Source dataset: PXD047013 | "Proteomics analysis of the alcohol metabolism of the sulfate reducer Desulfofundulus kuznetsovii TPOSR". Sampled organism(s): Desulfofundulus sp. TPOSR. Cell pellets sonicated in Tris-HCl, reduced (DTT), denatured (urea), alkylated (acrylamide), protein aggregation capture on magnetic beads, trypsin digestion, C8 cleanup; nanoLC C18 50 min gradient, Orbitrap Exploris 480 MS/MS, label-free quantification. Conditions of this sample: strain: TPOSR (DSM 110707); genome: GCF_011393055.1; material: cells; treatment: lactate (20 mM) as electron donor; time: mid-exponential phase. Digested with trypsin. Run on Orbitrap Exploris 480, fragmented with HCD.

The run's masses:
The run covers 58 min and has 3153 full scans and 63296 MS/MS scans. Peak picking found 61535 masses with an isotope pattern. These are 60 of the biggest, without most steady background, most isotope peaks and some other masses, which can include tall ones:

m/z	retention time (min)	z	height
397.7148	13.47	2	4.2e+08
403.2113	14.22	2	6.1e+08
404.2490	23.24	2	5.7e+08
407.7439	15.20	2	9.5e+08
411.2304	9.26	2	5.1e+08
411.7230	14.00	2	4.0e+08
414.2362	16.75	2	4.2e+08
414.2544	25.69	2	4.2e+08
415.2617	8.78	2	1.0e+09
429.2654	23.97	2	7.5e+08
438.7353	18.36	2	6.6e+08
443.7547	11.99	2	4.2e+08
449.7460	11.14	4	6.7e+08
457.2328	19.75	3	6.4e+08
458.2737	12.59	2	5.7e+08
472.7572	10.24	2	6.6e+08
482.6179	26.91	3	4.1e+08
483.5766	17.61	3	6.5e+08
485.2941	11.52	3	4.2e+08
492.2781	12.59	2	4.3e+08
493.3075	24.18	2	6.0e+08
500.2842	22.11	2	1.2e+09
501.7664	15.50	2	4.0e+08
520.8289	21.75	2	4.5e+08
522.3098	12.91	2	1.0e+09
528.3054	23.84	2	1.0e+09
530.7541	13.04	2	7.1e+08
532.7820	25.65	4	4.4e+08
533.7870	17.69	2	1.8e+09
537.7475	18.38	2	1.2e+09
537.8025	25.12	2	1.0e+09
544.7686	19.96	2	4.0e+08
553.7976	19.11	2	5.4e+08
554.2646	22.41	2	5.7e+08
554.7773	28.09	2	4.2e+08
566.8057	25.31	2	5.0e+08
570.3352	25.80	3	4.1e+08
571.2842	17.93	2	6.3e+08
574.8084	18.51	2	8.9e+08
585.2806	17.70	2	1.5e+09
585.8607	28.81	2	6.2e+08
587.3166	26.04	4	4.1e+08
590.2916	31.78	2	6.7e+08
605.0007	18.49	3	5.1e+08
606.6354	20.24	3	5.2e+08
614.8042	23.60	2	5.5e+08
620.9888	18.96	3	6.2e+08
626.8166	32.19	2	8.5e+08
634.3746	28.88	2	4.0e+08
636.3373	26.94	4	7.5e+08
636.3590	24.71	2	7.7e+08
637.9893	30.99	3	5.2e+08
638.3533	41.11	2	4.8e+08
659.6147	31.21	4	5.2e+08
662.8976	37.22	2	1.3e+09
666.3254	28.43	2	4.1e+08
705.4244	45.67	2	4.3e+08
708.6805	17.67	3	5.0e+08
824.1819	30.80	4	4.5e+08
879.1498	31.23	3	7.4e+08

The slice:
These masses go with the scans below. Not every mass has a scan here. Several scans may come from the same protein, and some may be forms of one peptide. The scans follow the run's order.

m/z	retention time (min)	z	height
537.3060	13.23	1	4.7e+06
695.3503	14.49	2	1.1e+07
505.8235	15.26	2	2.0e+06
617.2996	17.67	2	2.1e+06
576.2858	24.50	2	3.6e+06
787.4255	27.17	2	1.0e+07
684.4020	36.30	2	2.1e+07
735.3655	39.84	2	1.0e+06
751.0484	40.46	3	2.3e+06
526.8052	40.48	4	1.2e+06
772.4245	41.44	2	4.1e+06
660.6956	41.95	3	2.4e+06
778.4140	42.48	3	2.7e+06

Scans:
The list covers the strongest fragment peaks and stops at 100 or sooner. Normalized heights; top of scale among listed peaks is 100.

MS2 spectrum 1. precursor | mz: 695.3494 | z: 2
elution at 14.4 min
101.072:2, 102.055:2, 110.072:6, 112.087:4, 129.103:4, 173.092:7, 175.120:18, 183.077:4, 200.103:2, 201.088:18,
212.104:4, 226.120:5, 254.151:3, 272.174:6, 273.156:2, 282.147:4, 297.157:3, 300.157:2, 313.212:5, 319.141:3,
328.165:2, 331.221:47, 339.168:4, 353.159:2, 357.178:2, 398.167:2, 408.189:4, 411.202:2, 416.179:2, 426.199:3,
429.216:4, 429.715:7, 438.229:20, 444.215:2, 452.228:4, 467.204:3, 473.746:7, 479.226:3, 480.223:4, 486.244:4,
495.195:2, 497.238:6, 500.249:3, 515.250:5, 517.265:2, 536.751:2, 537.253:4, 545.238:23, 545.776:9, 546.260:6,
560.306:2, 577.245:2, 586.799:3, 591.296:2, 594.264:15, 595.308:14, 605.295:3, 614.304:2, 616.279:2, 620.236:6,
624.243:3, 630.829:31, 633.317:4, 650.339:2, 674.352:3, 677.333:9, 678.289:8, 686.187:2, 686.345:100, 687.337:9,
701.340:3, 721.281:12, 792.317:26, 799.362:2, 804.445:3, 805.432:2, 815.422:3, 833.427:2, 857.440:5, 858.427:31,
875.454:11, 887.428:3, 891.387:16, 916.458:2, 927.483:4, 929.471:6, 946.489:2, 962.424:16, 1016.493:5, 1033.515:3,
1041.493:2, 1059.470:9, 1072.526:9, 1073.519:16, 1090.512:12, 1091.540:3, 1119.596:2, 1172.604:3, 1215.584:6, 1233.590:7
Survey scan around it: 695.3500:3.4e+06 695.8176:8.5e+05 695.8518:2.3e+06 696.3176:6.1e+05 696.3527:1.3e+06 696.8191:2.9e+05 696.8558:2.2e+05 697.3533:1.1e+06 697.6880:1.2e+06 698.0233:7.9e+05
Assigned peaks: y1 +R = 175.120 | y2 +R = 331.221 | y5 +FGD = 650.339 | y7 +PQ = 875.454 | y7^2 = 438.229 | y8 +A = 946.489 | y8^2 = 473.746 | y9 +S = 1033.515 | y9^2 = 517.265 | y10^2 +G = 545.776 | y11^2 +V = 595.308 | y12^2 +A = 630.829 | b2 +EA = 201.088 | b3 +V = 300.157 | b4 +G = 357.178 | b5 +S = 444.215 | b6 +A = 515.250 | b9 +PQF = 887.428 | b11 +GD = 1059.470 | b12 +R = 1215.584 | y2-18 = 313.212 | y4-17 = 486.244 | y5-17 = 633.317 | y7-18 = 857.440 | y7-17 = 858.427 | y7-17^2 = 429.715 | y8-17 = 929.471 | y9-17 = 1016.493 | y10-18 = 1072.526 | y10-17 = 1073.519 | y11-17^2 = 586.799 | b2-18 = 183.077 | b3-18 = 282.147 | b4-18 = 339.168 | b5-18 = 426.199 | b6-18 = 497.238 | a1 = 102.055 | a2 = 173.092 | prec-18^2 = 686.345 | internal PQ = 226.120 | internal APQ = 297.157 | internal PQFGD = 545.238 | internal PQFGDR = 701.340 | Q immonium = 101.072 | R-17 immonium = 112.087
Candidates:
1) EAVGSAPQFGDRR (0.99)

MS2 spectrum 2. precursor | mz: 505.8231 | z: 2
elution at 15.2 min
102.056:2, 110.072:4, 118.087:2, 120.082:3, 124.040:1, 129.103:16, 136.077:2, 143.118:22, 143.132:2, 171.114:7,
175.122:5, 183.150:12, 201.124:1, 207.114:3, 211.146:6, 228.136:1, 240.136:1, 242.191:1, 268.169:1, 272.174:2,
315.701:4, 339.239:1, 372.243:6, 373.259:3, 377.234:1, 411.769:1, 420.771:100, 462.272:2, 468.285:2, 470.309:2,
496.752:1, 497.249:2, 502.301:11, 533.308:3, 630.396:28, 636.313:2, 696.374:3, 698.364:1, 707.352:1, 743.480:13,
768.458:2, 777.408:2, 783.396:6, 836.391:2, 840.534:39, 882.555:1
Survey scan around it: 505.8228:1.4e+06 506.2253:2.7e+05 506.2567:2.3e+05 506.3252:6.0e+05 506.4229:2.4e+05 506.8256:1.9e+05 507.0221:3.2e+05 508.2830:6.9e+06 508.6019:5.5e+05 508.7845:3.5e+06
Assigned peaks: y1 +R = 175.122 | y3 +VV = 373.259 | y4 +E = 502.301 | y5 +K = 630.396 | y5^2 = 315.701 | y6 +L = 743.480 | y6^2 = 372.243 | y7 +P = 840.534 | y7^2 = 420.771 | y8^2 +V = 470.309 | b2 +AV = 171.114 | b3 +P = 268.169 | y7-18^2 = 411.769 | a2 = 143.118 | internal PL-28 = 183.150 | internal PL = 211.146 | internal PLK = 339.239 | internal PLKE = 468.285 | E immonium = 102.056
Candidates:
1) AVPLKEVVR (0.99)

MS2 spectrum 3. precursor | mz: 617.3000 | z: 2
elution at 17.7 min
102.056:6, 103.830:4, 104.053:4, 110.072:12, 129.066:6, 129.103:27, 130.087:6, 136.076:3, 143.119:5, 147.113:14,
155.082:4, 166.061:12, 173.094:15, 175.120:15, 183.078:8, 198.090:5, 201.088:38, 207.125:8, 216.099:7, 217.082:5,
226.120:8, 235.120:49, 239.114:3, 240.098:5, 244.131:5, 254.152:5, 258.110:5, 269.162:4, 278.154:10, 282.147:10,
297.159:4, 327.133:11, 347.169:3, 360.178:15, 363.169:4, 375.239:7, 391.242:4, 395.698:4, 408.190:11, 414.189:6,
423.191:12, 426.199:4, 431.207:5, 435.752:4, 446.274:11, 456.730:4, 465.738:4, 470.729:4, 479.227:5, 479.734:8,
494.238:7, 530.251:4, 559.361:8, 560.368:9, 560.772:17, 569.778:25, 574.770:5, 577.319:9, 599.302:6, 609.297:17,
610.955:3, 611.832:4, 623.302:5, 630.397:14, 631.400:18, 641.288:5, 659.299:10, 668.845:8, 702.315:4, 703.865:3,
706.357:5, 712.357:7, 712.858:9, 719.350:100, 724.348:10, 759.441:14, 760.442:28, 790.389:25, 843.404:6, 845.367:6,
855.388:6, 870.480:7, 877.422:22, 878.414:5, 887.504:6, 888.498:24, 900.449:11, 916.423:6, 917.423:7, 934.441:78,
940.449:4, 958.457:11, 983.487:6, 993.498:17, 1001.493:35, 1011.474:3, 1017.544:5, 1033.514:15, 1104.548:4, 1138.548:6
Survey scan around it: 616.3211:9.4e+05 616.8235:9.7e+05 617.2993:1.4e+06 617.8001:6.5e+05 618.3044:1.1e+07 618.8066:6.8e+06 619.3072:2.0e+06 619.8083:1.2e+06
Compared with scan 1, this peptide measures about 156.10 Da lighter. The peaks in common include scan 1's b2 and y1. Moved by the same mass, divided by the ion's charge: that scan's y5 to 494.238 (y4 here), y7 to 719.350 (y6 here), y7^2 to 360.178 (y6^2 here), y8 to 790.389 (y7 here), y8^2 to 395.698 (y7^2 here).
Assigned peaks: y1 +R = 175.120 | y3 +GD = 347.169 | y4 +F = 494.238 | y6 +PQ = 719.350 | y6^2 = 360.178 | y7 +A = 790.389 | y7^2 = 395.698 | y8 +S = 877.422 | y9 +G = 934.441 | y10 +V = 1033.514 | y11 +A = 1104.548 | b2 +EA = 201.088 | y9-18 = 916.423 | y9-17 = 917.423 | b2-18 = 183.078 | b3-18 = 282.147 | b5-18 = 426.199 | a1 = 102.056 | a2 = 173.094 | internal VGS-18 = 226.120 | internal VGS = 244.131 | internal APQ = 297.159
Candidates:
1) EAVGSAPQFGDR (0.99)
Looks chimeric with: AGSEQEALATVR, charge 2, m/z 616.32; its peaks: b2 = 129.066 | b3 = 216.099 | y3 = 375.239 | y4 = 446.274 | y5 = 559.361 | y6 = 630.397 | y7 = 759.441 | y8 = 887.504 | b10 = 958.457

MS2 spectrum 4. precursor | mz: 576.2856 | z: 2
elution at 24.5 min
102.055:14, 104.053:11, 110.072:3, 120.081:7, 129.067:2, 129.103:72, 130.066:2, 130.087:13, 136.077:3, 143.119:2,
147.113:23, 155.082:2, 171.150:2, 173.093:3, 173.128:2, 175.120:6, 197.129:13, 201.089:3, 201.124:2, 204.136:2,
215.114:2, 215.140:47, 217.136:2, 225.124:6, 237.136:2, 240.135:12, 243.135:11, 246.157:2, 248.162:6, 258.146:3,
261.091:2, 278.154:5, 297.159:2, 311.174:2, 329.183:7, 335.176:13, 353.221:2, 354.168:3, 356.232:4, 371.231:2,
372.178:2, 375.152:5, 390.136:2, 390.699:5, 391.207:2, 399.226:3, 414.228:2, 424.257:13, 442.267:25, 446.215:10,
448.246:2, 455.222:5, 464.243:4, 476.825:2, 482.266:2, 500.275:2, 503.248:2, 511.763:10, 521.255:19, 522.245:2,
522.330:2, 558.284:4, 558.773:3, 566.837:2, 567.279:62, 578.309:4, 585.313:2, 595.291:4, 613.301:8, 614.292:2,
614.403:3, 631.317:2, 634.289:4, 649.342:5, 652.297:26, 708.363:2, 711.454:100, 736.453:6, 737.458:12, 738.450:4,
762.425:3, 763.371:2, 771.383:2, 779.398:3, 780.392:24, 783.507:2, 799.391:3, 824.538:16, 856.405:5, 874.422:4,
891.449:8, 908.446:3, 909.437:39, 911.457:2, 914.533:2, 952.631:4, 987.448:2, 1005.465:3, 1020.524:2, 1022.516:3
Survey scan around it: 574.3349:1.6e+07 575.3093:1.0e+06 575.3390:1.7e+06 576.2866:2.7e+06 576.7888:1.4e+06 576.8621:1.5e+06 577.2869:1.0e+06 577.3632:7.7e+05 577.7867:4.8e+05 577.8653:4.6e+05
Assigned peaks: y1 +K = 147.113 | y2 +M = 278.154 | y3 +G = 335.176 | y4 +W = 521.255 | y5 +M = 652.297 | y6 +K = 780.392 | y6^2 = 390.699 | y7 +E = 909.437 | y7^2 = 455.222 | y8 +L = 1022.516 | y8^2 = 511.763 | b2 +EL = 243.135 | b3 +E = 372.178 | b4 +K = 500.275 | b5 +M = 631.317 | b7 +WG = 874.422 | b8 +M = 1005.465 | y1-18 = 129.103 | y1-17 = 130.087 | y6-17 = 763.371 | y7-18^2 = 446.215 | y8-17^2 = 503.248 | b2-18 = 225.124 | b3-18 = 354.168 | b4-18 = 482.266 | b5-18 = 613.301 | b5-17 = 614.292 | b6-18 = 799.391 | b7-18 = 856.405 | b8-18 = 987.448 | a1 = 102.055 | a2 = 215.140 | prec-18^2 = 567.279 | internal EK-18 = 240.135 | internal EK = 258.146 | internal LEK-18 = 353.221 | internal LEK = 371.231 | internal MWG = 375.152 | M immonium = 104.053
Candidates:
1) ELEKMWGMK (0.99)

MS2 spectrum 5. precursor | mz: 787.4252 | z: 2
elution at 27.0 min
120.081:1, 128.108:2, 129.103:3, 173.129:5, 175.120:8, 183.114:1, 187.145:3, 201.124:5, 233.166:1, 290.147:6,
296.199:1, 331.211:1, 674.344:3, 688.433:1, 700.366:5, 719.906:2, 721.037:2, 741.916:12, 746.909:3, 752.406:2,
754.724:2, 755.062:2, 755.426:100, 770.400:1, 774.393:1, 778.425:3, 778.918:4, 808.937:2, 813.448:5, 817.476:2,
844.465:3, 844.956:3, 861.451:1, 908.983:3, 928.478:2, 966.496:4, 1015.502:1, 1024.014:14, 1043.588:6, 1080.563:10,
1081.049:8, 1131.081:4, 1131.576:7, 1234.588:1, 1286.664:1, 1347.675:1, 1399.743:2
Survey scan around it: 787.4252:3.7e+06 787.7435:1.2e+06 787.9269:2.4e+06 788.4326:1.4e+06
Assigned peaks: y1 +R = 175.120 | y6 = 688.433 | y7 +E = 817.476 | y9 +PE = 1043.588 | b11 = 1286.664 | b12 +I = 1399.743 | b12^2 = 700.366 | prec-64^2 = 755.426 | prec-18^2 = 778.425 | prec-17^2 = 778.918
Candidates:
1) M(ox)NLRPEEISSIIR (0.90)

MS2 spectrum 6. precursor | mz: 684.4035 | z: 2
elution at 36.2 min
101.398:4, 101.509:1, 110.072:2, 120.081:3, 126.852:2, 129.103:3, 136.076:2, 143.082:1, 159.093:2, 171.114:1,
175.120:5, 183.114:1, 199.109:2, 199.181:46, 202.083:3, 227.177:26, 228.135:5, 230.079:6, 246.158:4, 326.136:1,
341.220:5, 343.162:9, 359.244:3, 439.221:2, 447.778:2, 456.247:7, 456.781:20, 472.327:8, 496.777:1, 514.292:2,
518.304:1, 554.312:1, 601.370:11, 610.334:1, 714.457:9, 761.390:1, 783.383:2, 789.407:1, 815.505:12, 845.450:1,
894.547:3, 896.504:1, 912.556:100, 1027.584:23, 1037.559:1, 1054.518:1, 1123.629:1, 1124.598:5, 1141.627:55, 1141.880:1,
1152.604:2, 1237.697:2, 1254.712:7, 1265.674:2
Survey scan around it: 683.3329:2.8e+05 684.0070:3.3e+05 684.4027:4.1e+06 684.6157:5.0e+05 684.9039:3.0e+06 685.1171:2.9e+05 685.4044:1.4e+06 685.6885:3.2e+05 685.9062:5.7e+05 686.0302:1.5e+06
Assigned peaks: y1 +R = 175.120 | y2 +A = 246.158 | y3 +L = 359.244 | y4 +L = 472.327 | y5 +E = 601.370 | y6 +L = 714.457 | y7 +T = 815.505 | y8 +P = 912.556 | y8^2 = 456.781 | y9 +D = 1027.584 | y9^2 = 514.292 | y10 +N = 1141.627 | y11 +L = 1254.712 | b2 +IL = 227.177 | b3 +N = 341.220 | b4 +D = 456.247 | y8-18 = 894.547 | y8-18^2 = 447.778 | y10-17 = 1124.598 | y11-17 = 1237.697 | b4-17 = 439.221 | a2 = 199.181 | internal PT-28 = 171.114 | internal PT = 199.109 | internal ND-28 = 202.083 | internal LN = 228.135 | internal ND = 230.079 | internal LND = 343.162
Candidates:
1) ILNDPTLELLAR (0.99)

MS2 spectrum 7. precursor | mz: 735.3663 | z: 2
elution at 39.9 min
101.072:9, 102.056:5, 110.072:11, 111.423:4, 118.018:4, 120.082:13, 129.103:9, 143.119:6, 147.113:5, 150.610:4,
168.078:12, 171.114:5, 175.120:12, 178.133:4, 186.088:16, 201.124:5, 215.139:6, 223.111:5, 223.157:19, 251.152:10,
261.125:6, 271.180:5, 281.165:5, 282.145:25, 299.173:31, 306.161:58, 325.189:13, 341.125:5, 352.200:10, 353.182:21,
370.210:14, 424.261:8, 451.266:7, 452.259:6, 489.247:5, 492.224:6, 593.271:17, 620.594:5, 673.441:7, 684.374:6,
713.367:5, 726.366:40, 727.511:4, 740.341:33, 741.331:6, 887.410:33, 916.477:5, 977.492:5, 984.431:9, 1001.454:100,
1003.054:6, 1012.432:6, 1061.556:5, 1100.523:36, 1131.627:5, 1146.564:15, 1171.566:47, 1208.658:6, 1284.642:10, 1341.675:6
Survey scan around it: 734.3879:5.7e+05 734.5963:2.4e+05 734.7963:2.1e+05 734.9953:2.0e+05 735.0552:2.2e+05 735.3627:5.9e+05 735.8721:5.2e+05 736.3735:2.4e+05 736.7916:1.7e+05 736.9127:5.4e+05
Assigned peaks: no assignments
Candidates: unknown

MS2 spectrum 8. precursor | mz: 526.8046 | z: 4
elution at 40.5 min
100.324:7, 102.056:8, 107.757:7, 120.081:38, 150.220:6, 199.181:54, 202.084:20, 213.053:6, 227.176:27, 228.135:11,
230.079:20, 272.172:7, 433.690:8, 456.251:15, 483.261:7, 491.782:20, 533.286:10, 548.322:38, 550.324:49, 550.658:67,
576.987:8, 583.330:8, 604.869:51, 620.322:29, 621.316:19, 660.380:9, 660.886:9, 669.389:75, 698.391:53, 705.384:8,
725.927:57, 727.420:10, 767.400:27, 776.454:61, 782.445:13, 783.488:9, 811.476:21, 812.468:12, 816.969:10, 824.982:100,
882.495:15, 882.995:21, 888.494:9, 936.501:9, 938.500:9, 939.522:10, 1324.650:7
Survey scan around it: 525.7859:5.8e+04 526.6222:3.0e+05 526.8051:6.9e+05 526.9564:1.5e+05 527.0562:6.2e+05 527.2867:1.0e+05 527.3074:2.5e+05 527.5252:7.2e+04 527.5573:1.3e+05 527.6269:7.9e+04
Compared with scan 6, the neutral mass is about 736.40 Da heavier. Shared peaks include scan 6's b2 and b4. Moved by the same mass, divided by the ion's charge: that scan's y8^2 to 824.982 (y15^2 here), y9^2 to 882.495 (y16^2 here).
Assigned peaks: y5 = 583.330 | y9^2 = 491.782 | y10^2 +L = 548.322 | y11^2 +L = 604.869 | y12^2 +E = 669.389 | y14^2 +TL = 776.454 | y15^2 +P = 824.982 | y15^3 = 550.324 | y16^2 +D = 882.495 | y17^2 +N = 939.522 | b2 +IL = 227.176 | b4 +ND = 456.251 | b13^2 = 725.927 | y9-17^2 = 483.261 | y12-18^2 = 660.380 | a2 = 199.181 | internal ND-28 = 202.084 | internal LN = 228.135 | internal ND = 230.079 | E immonium = 102.056 | y15^3 13C = 550.658 | y12-18^2 13C = 660.886 | y16^2 13C = 882.995
Candidates:
1) ILNDPTLELLARTALSHAR (0.99)

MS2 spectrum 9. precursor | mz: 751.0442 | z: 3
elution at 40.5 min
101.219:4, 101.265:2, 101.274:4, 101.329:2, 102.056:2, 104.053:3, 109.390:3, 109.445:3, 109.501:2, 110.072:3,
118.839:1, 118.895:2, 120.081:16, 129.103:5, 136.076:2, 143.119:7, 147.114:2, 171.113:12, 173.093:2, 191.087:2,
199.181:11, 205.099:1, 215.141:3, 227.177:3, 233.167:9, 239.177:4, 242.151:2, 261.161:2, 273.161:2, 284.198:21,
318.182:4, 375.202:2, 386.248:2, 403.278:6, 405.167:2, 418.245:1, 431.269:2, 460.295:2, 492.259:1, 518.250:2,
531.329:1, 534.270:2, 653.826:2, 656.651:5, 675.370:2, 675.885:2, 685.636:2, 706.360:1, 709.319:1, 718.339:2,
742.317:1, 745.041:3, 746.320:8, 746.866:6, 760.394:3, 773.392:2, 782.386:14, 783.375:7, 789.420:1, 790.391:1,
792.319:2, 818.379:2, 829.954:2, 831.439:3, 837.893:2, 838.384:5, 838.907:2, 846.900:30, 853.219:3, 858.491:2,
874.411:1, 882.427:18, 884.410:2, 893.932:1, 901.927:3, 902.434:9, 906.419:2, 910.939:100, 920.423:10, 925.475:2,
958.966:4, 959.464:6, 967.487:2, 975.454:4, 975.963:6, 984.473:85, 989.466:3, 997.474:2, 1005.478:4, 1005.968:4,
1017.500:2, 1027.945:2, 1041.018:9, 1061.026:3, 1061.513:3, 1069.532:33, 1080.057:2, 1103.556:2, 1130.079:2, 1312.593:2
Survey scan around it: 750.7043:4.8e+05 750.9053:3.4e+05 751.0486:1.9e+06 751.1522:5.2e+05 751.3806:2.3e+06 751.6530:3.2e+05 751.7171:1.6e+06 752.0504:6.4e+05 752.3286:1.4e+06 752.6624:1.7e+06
Assigned peaks: y1 +K = 147.114 | y10^2 = 653.826 | y11^2 +W = 746.866 | y12^2 +A = 782.386 | y13^2 +E = 846.900 | y14^2 +A = 882.427 | y15^2 +G = 910.939 | y16^2 +F = 984.473 | y16^3 = 656.651 | y17^2 +L = 1041.018 | y18^2 +G = 1069.532 | b2 +LG = 171.113 | b3 +L = 284.198 | b4 +F = 431.269 | y1-18 = 129.103 | y15-18^2 = 901.927 | y15-17^2 = 902.434 | y16-17^2 = 975.963 | a2 = 143.119 | prec-18^3 = 745.041 | internal FG = 205.099 | internal LF-28 = 233.167 | internal LF = 261.161 | internal GLF = 318.182 | internal GLFG = 375.202 | E immonium = 102.056 | M immonium = 104.053 | F immonium = 120.081
Candidates:
1) LGLFGAEAWSEEMRRELEK (0.99)
Looks chimeric with: SMEEKLAAEIMDAANNTGGAVK, charge 3, m/z 750.70; its peaks: y8 = 760.394 | y9 = 831.439 | b9 = 989.466 | y11 = 1017.500

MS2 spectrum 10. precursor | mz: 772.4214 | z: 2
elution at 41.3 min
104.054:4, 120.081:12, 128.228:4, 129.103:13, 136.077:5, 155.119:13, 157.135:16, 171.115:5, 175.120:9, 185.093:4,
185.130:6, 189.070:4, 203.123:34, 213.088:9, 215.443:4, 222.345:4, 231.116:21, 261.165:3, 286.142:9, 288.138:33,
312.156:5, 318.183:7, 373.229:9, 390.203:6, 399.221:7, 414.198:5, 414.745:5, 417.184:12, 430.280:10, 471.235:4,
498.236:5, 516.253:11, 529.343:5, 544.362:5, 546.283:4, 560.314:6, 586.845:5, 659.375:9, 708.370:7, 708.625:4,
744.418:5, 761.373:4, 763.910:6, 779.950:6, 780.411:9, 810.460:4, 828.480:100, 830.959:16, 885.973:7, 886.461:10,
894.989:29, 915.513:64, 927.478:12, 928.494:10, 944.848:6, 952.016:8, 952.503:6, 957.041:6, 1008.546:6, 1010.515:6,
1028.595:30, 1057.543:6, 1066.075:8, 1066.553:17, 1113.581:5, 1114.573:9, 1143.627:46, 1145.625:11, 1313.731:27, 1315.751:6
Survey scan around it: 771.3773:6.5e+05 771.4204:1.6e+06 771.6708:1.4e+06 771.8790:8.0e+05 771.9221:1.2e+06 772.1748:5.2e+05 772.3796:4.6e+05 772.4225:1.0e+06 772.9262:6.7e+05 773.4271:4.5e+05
Assigned peaks: y1 +R = 175.120 | y4 +AIA = 430.280 | y5 +V = 529.343 | y8 +PAM = 828.480 | y8^2 = 414.745 | y9 +S = 915.513 | y10 +L = 1028.595 | y11 +D = 1143.627 | y13 +GL = 1313.731 | b2 +VM = 231.116 | b3 +G = 288.138 | b5 +LD = 516.253 | b11 = 1114.573 | b5-18 = 498.236 | a2 = 203.123 | prec-17^2 = 763.910 | internal AI-28 = 157.135 | internal GL = 171.115 | internal SP = 185.093 | internal AI = 185.130 | internal MG = 189.070 | internal GLD = 286.142 | internal MGLD = 417.184 | M immonium = 104.054
Candidates:
1) VMGLDLSPAMVAIAR (0.99)

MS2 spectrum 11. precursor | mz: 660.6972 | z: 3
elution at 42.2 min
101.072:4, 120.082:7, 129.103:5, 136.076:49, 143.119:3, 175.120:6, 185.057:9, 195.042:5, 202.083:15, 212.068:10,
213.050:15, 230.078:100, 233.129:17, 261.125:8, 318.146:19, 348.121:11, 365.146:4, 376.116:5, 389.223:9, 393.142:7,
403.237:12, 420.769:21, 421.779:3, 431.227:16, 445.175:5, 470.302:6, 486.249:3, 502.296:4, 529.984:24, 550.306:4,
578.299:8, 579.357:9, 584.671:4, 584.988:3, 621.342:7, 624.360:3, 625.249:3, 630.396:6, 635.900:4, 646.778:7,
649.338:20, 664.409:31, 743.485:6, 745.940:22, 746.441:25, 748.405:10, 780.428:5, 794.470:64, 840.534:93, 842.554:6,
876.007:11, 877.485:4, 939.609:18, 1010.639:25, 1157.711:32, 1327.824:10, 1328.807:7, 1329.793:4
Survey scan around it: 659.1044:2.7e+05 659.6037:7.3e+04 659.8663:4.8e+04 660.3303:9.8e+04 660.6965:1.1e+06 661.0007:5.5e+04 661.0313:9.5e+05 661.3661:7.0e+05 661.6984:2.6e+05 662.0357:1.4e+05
Relative to scan 2, this peptide measures about 969.44 Da heavier. Shared peaks include that scan's y1, y4, y5, y6, y7, y7^2 and y8^2.
Assigned peaks: y1 +R = 175.120 | y4 +EVV = 502.296 | y5 +K = 630.396 | y6 +L = 743.485 | y7 +P = 840.534 | y7^2 = 420.769 | y8 +V = 939.609 | y8^2 = 470.302 | y9 +A = 1010.639 | y10 +F = 1157.711 | y10^2 = 579.357 | y11^2 +L = 635.900 | y12 +G = 1327.824 | y12^2 = 664.409 | y13^2 +Y = 745.940 | y14^2 +P = 794.470 | y14^3 = 529.984 | y15^2 +Y = 876.007 | b2 +DN = 230.078 | b3 +Y = 393.142 | b2-18 = 212.068 | b2-17 = 213.050 | b3-17 = 376.116 | a2 = 202.083 | a3 = 365.146 | internal YP-28 = 233.129 | internal YP = 261.125 | internal PYG = 318.146 | internal GLFA = 389.223 | internal PYGL = 431.227 | internal PYGLF = 578.299 | internal PYGLFA = 649.338 | F immonium = 120.082 | Y immonium = 136.076 | y13^2 13C = 746.441
Candidates:
1) DNYPYGLFAVPLKEVVR (0.99)

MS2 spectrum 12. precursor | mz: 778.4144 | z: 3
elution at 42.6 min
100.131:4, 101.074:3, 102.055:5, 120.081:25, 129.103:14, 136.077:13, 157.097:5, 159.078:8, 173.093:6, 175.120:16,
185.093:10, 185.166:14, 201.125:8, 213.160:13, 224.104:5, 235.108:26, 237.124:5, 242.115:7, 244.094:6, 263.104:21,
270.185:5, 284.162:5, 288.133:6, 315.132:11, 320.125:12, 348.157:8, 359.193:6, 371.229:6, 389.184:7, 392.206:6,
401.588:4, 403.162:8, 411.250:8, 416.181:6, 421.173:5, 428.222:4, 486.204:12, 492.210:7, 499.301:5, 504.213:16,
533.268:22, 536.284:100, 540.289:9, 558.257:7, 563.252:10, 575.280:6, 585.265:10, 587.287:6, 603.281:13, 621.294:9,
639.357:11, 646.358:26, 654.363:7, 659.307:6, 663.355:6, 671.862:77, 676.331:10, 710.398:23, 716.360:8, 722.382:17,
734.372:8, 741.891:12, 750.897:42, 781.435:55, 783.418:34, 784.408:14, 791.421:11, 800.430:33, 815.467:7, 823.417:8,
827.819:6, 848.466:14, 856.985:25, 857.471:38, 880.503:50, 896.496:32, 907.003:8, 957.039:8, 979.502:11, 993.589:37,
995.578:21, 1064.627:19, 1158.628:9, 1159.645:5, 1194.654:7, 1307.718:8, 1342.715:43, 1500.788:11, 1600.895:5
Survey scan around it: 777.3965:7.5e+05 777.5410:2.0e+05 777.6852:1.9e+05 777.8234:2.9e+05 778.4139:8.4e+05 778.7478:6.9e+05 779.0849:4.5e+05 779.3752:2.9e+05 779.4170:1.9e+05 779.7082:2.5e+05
Assigned peaks: y1 +R = 175.120 | y5 = 533.268 | y6 +L = 646.358 | y7 +H = 783.418 | y7^2 = 392.206 | y8 +L = 896.496 | y9 +V = 995.578 | y10 +Y = 1158.628 | y12 +PS = 1342.715 | y12^2 = 671.862 | y13^2 +T = 722.382 | y14 +G = 1500.788 | y14^2 = 750.897 | y15^2 +V = 800.430 | y16^2 +L = 856.985 | y18^2 +TV = 957.039 | b2 +DF = 263.104 | b3 +G = 320.125 | b4 +T = 421.173 | b6 +TV = 621.294 | b7 +L = 734.372 | y12-17^2 = 663.355 | y14-18^2 = 741.891 | y15-18^2 = 791.421 | y16-17^2 = 848.466 | b4-18 = 403.162 | b5-18 = 504.213 | b6-18 = 603.281 | b7-18 = 716.360 | a2 = 235.108 | internal VG-28 = 129.103 | internal VG = 157.097 | internal GT = 159.078 | internal TA = 173.093 | internal PS = 185.093 | internal VL-28 = 185.166 | internal TV = 201.125 | internal VL = 213.160 | internal PSY = 348.157 | internal GTTV = 359.193 | internal LVGT = 371.229 | E immonium = 102.055 | F immonium = 120.081 | Y immonium = 136.077
Candidates:
1) DFGTTVLVGTPSYVLHLGETAR (0.99)

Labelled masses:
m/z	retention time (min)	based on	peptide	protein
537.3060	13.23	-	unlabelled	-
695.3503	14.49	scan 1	EAVGSAPQFGDRR	Delta-aminolevulinic acid dehydratase (A0A1M6L797)
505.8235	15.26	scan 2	AVPLKEVVR	Phenylacetate-coenzyme A ligase (A0A1M6KAR2)
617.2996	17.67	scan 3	EAVGSAPQFGDR	Delta-aminolevulinic acid dehydratase (A0A1M6L797)
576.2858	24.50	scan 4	ELEKMWGMK	Phenylacetate-coenzyme A ligase (A0A1M6KAR2)
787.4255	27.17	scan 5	M(ox)NLRPEEISSIIR	atpA
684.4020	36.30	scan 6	ILNDPTLELLAR	Delta-aminolevulinic acid dehydratase (A0A1M6L797)
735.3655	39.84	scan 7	unlabelled	-
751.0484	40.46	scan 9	LGLFGAEAWSEEMRRELEK	Phenylacetate-coenzyme A ligase (A0A1M6KAR2)
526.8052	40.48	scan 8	ILNDPTLELLARTALSHAR	Delta-aminolevulinic acid dehydratase (A0A1M6L797)
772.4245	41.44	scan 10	VMGLDLSPAMVAIAR	Methyltransferase domain-containing protein (A0A1M6DK04)
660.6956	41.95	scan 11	DNYPYGLFAVPLKEVVR	Phenylacetate-coenzyme A ligase (A0A1M6KAR2)
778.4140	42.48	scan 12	DFGTTVLVGTPSYVLHLGETAR	Phenylacetate-coenzyme A ligase (A0A1M6KAR2)

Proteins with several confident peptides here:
- Scans 1, 3, 6 and 8: 4 peptides of Delta-aminolevulinic acid dehydratase (SAMN02745219_03070, A0A1M6L797, Desulfofundulus thermosubterraneus). These scans cover residues 138-156 and 206-218 of its 325 residues.
- Scans 2, 4, 9, 11 and 12: 5 peptides of Phenylacetate-coenzyme A ligase (SAMN02745219_02829, A0A1M6KAR2, Desulfofundulus thermosubterraneus). These scans cover residues 70-86, 172-193 and 206-229 of its 434 residues.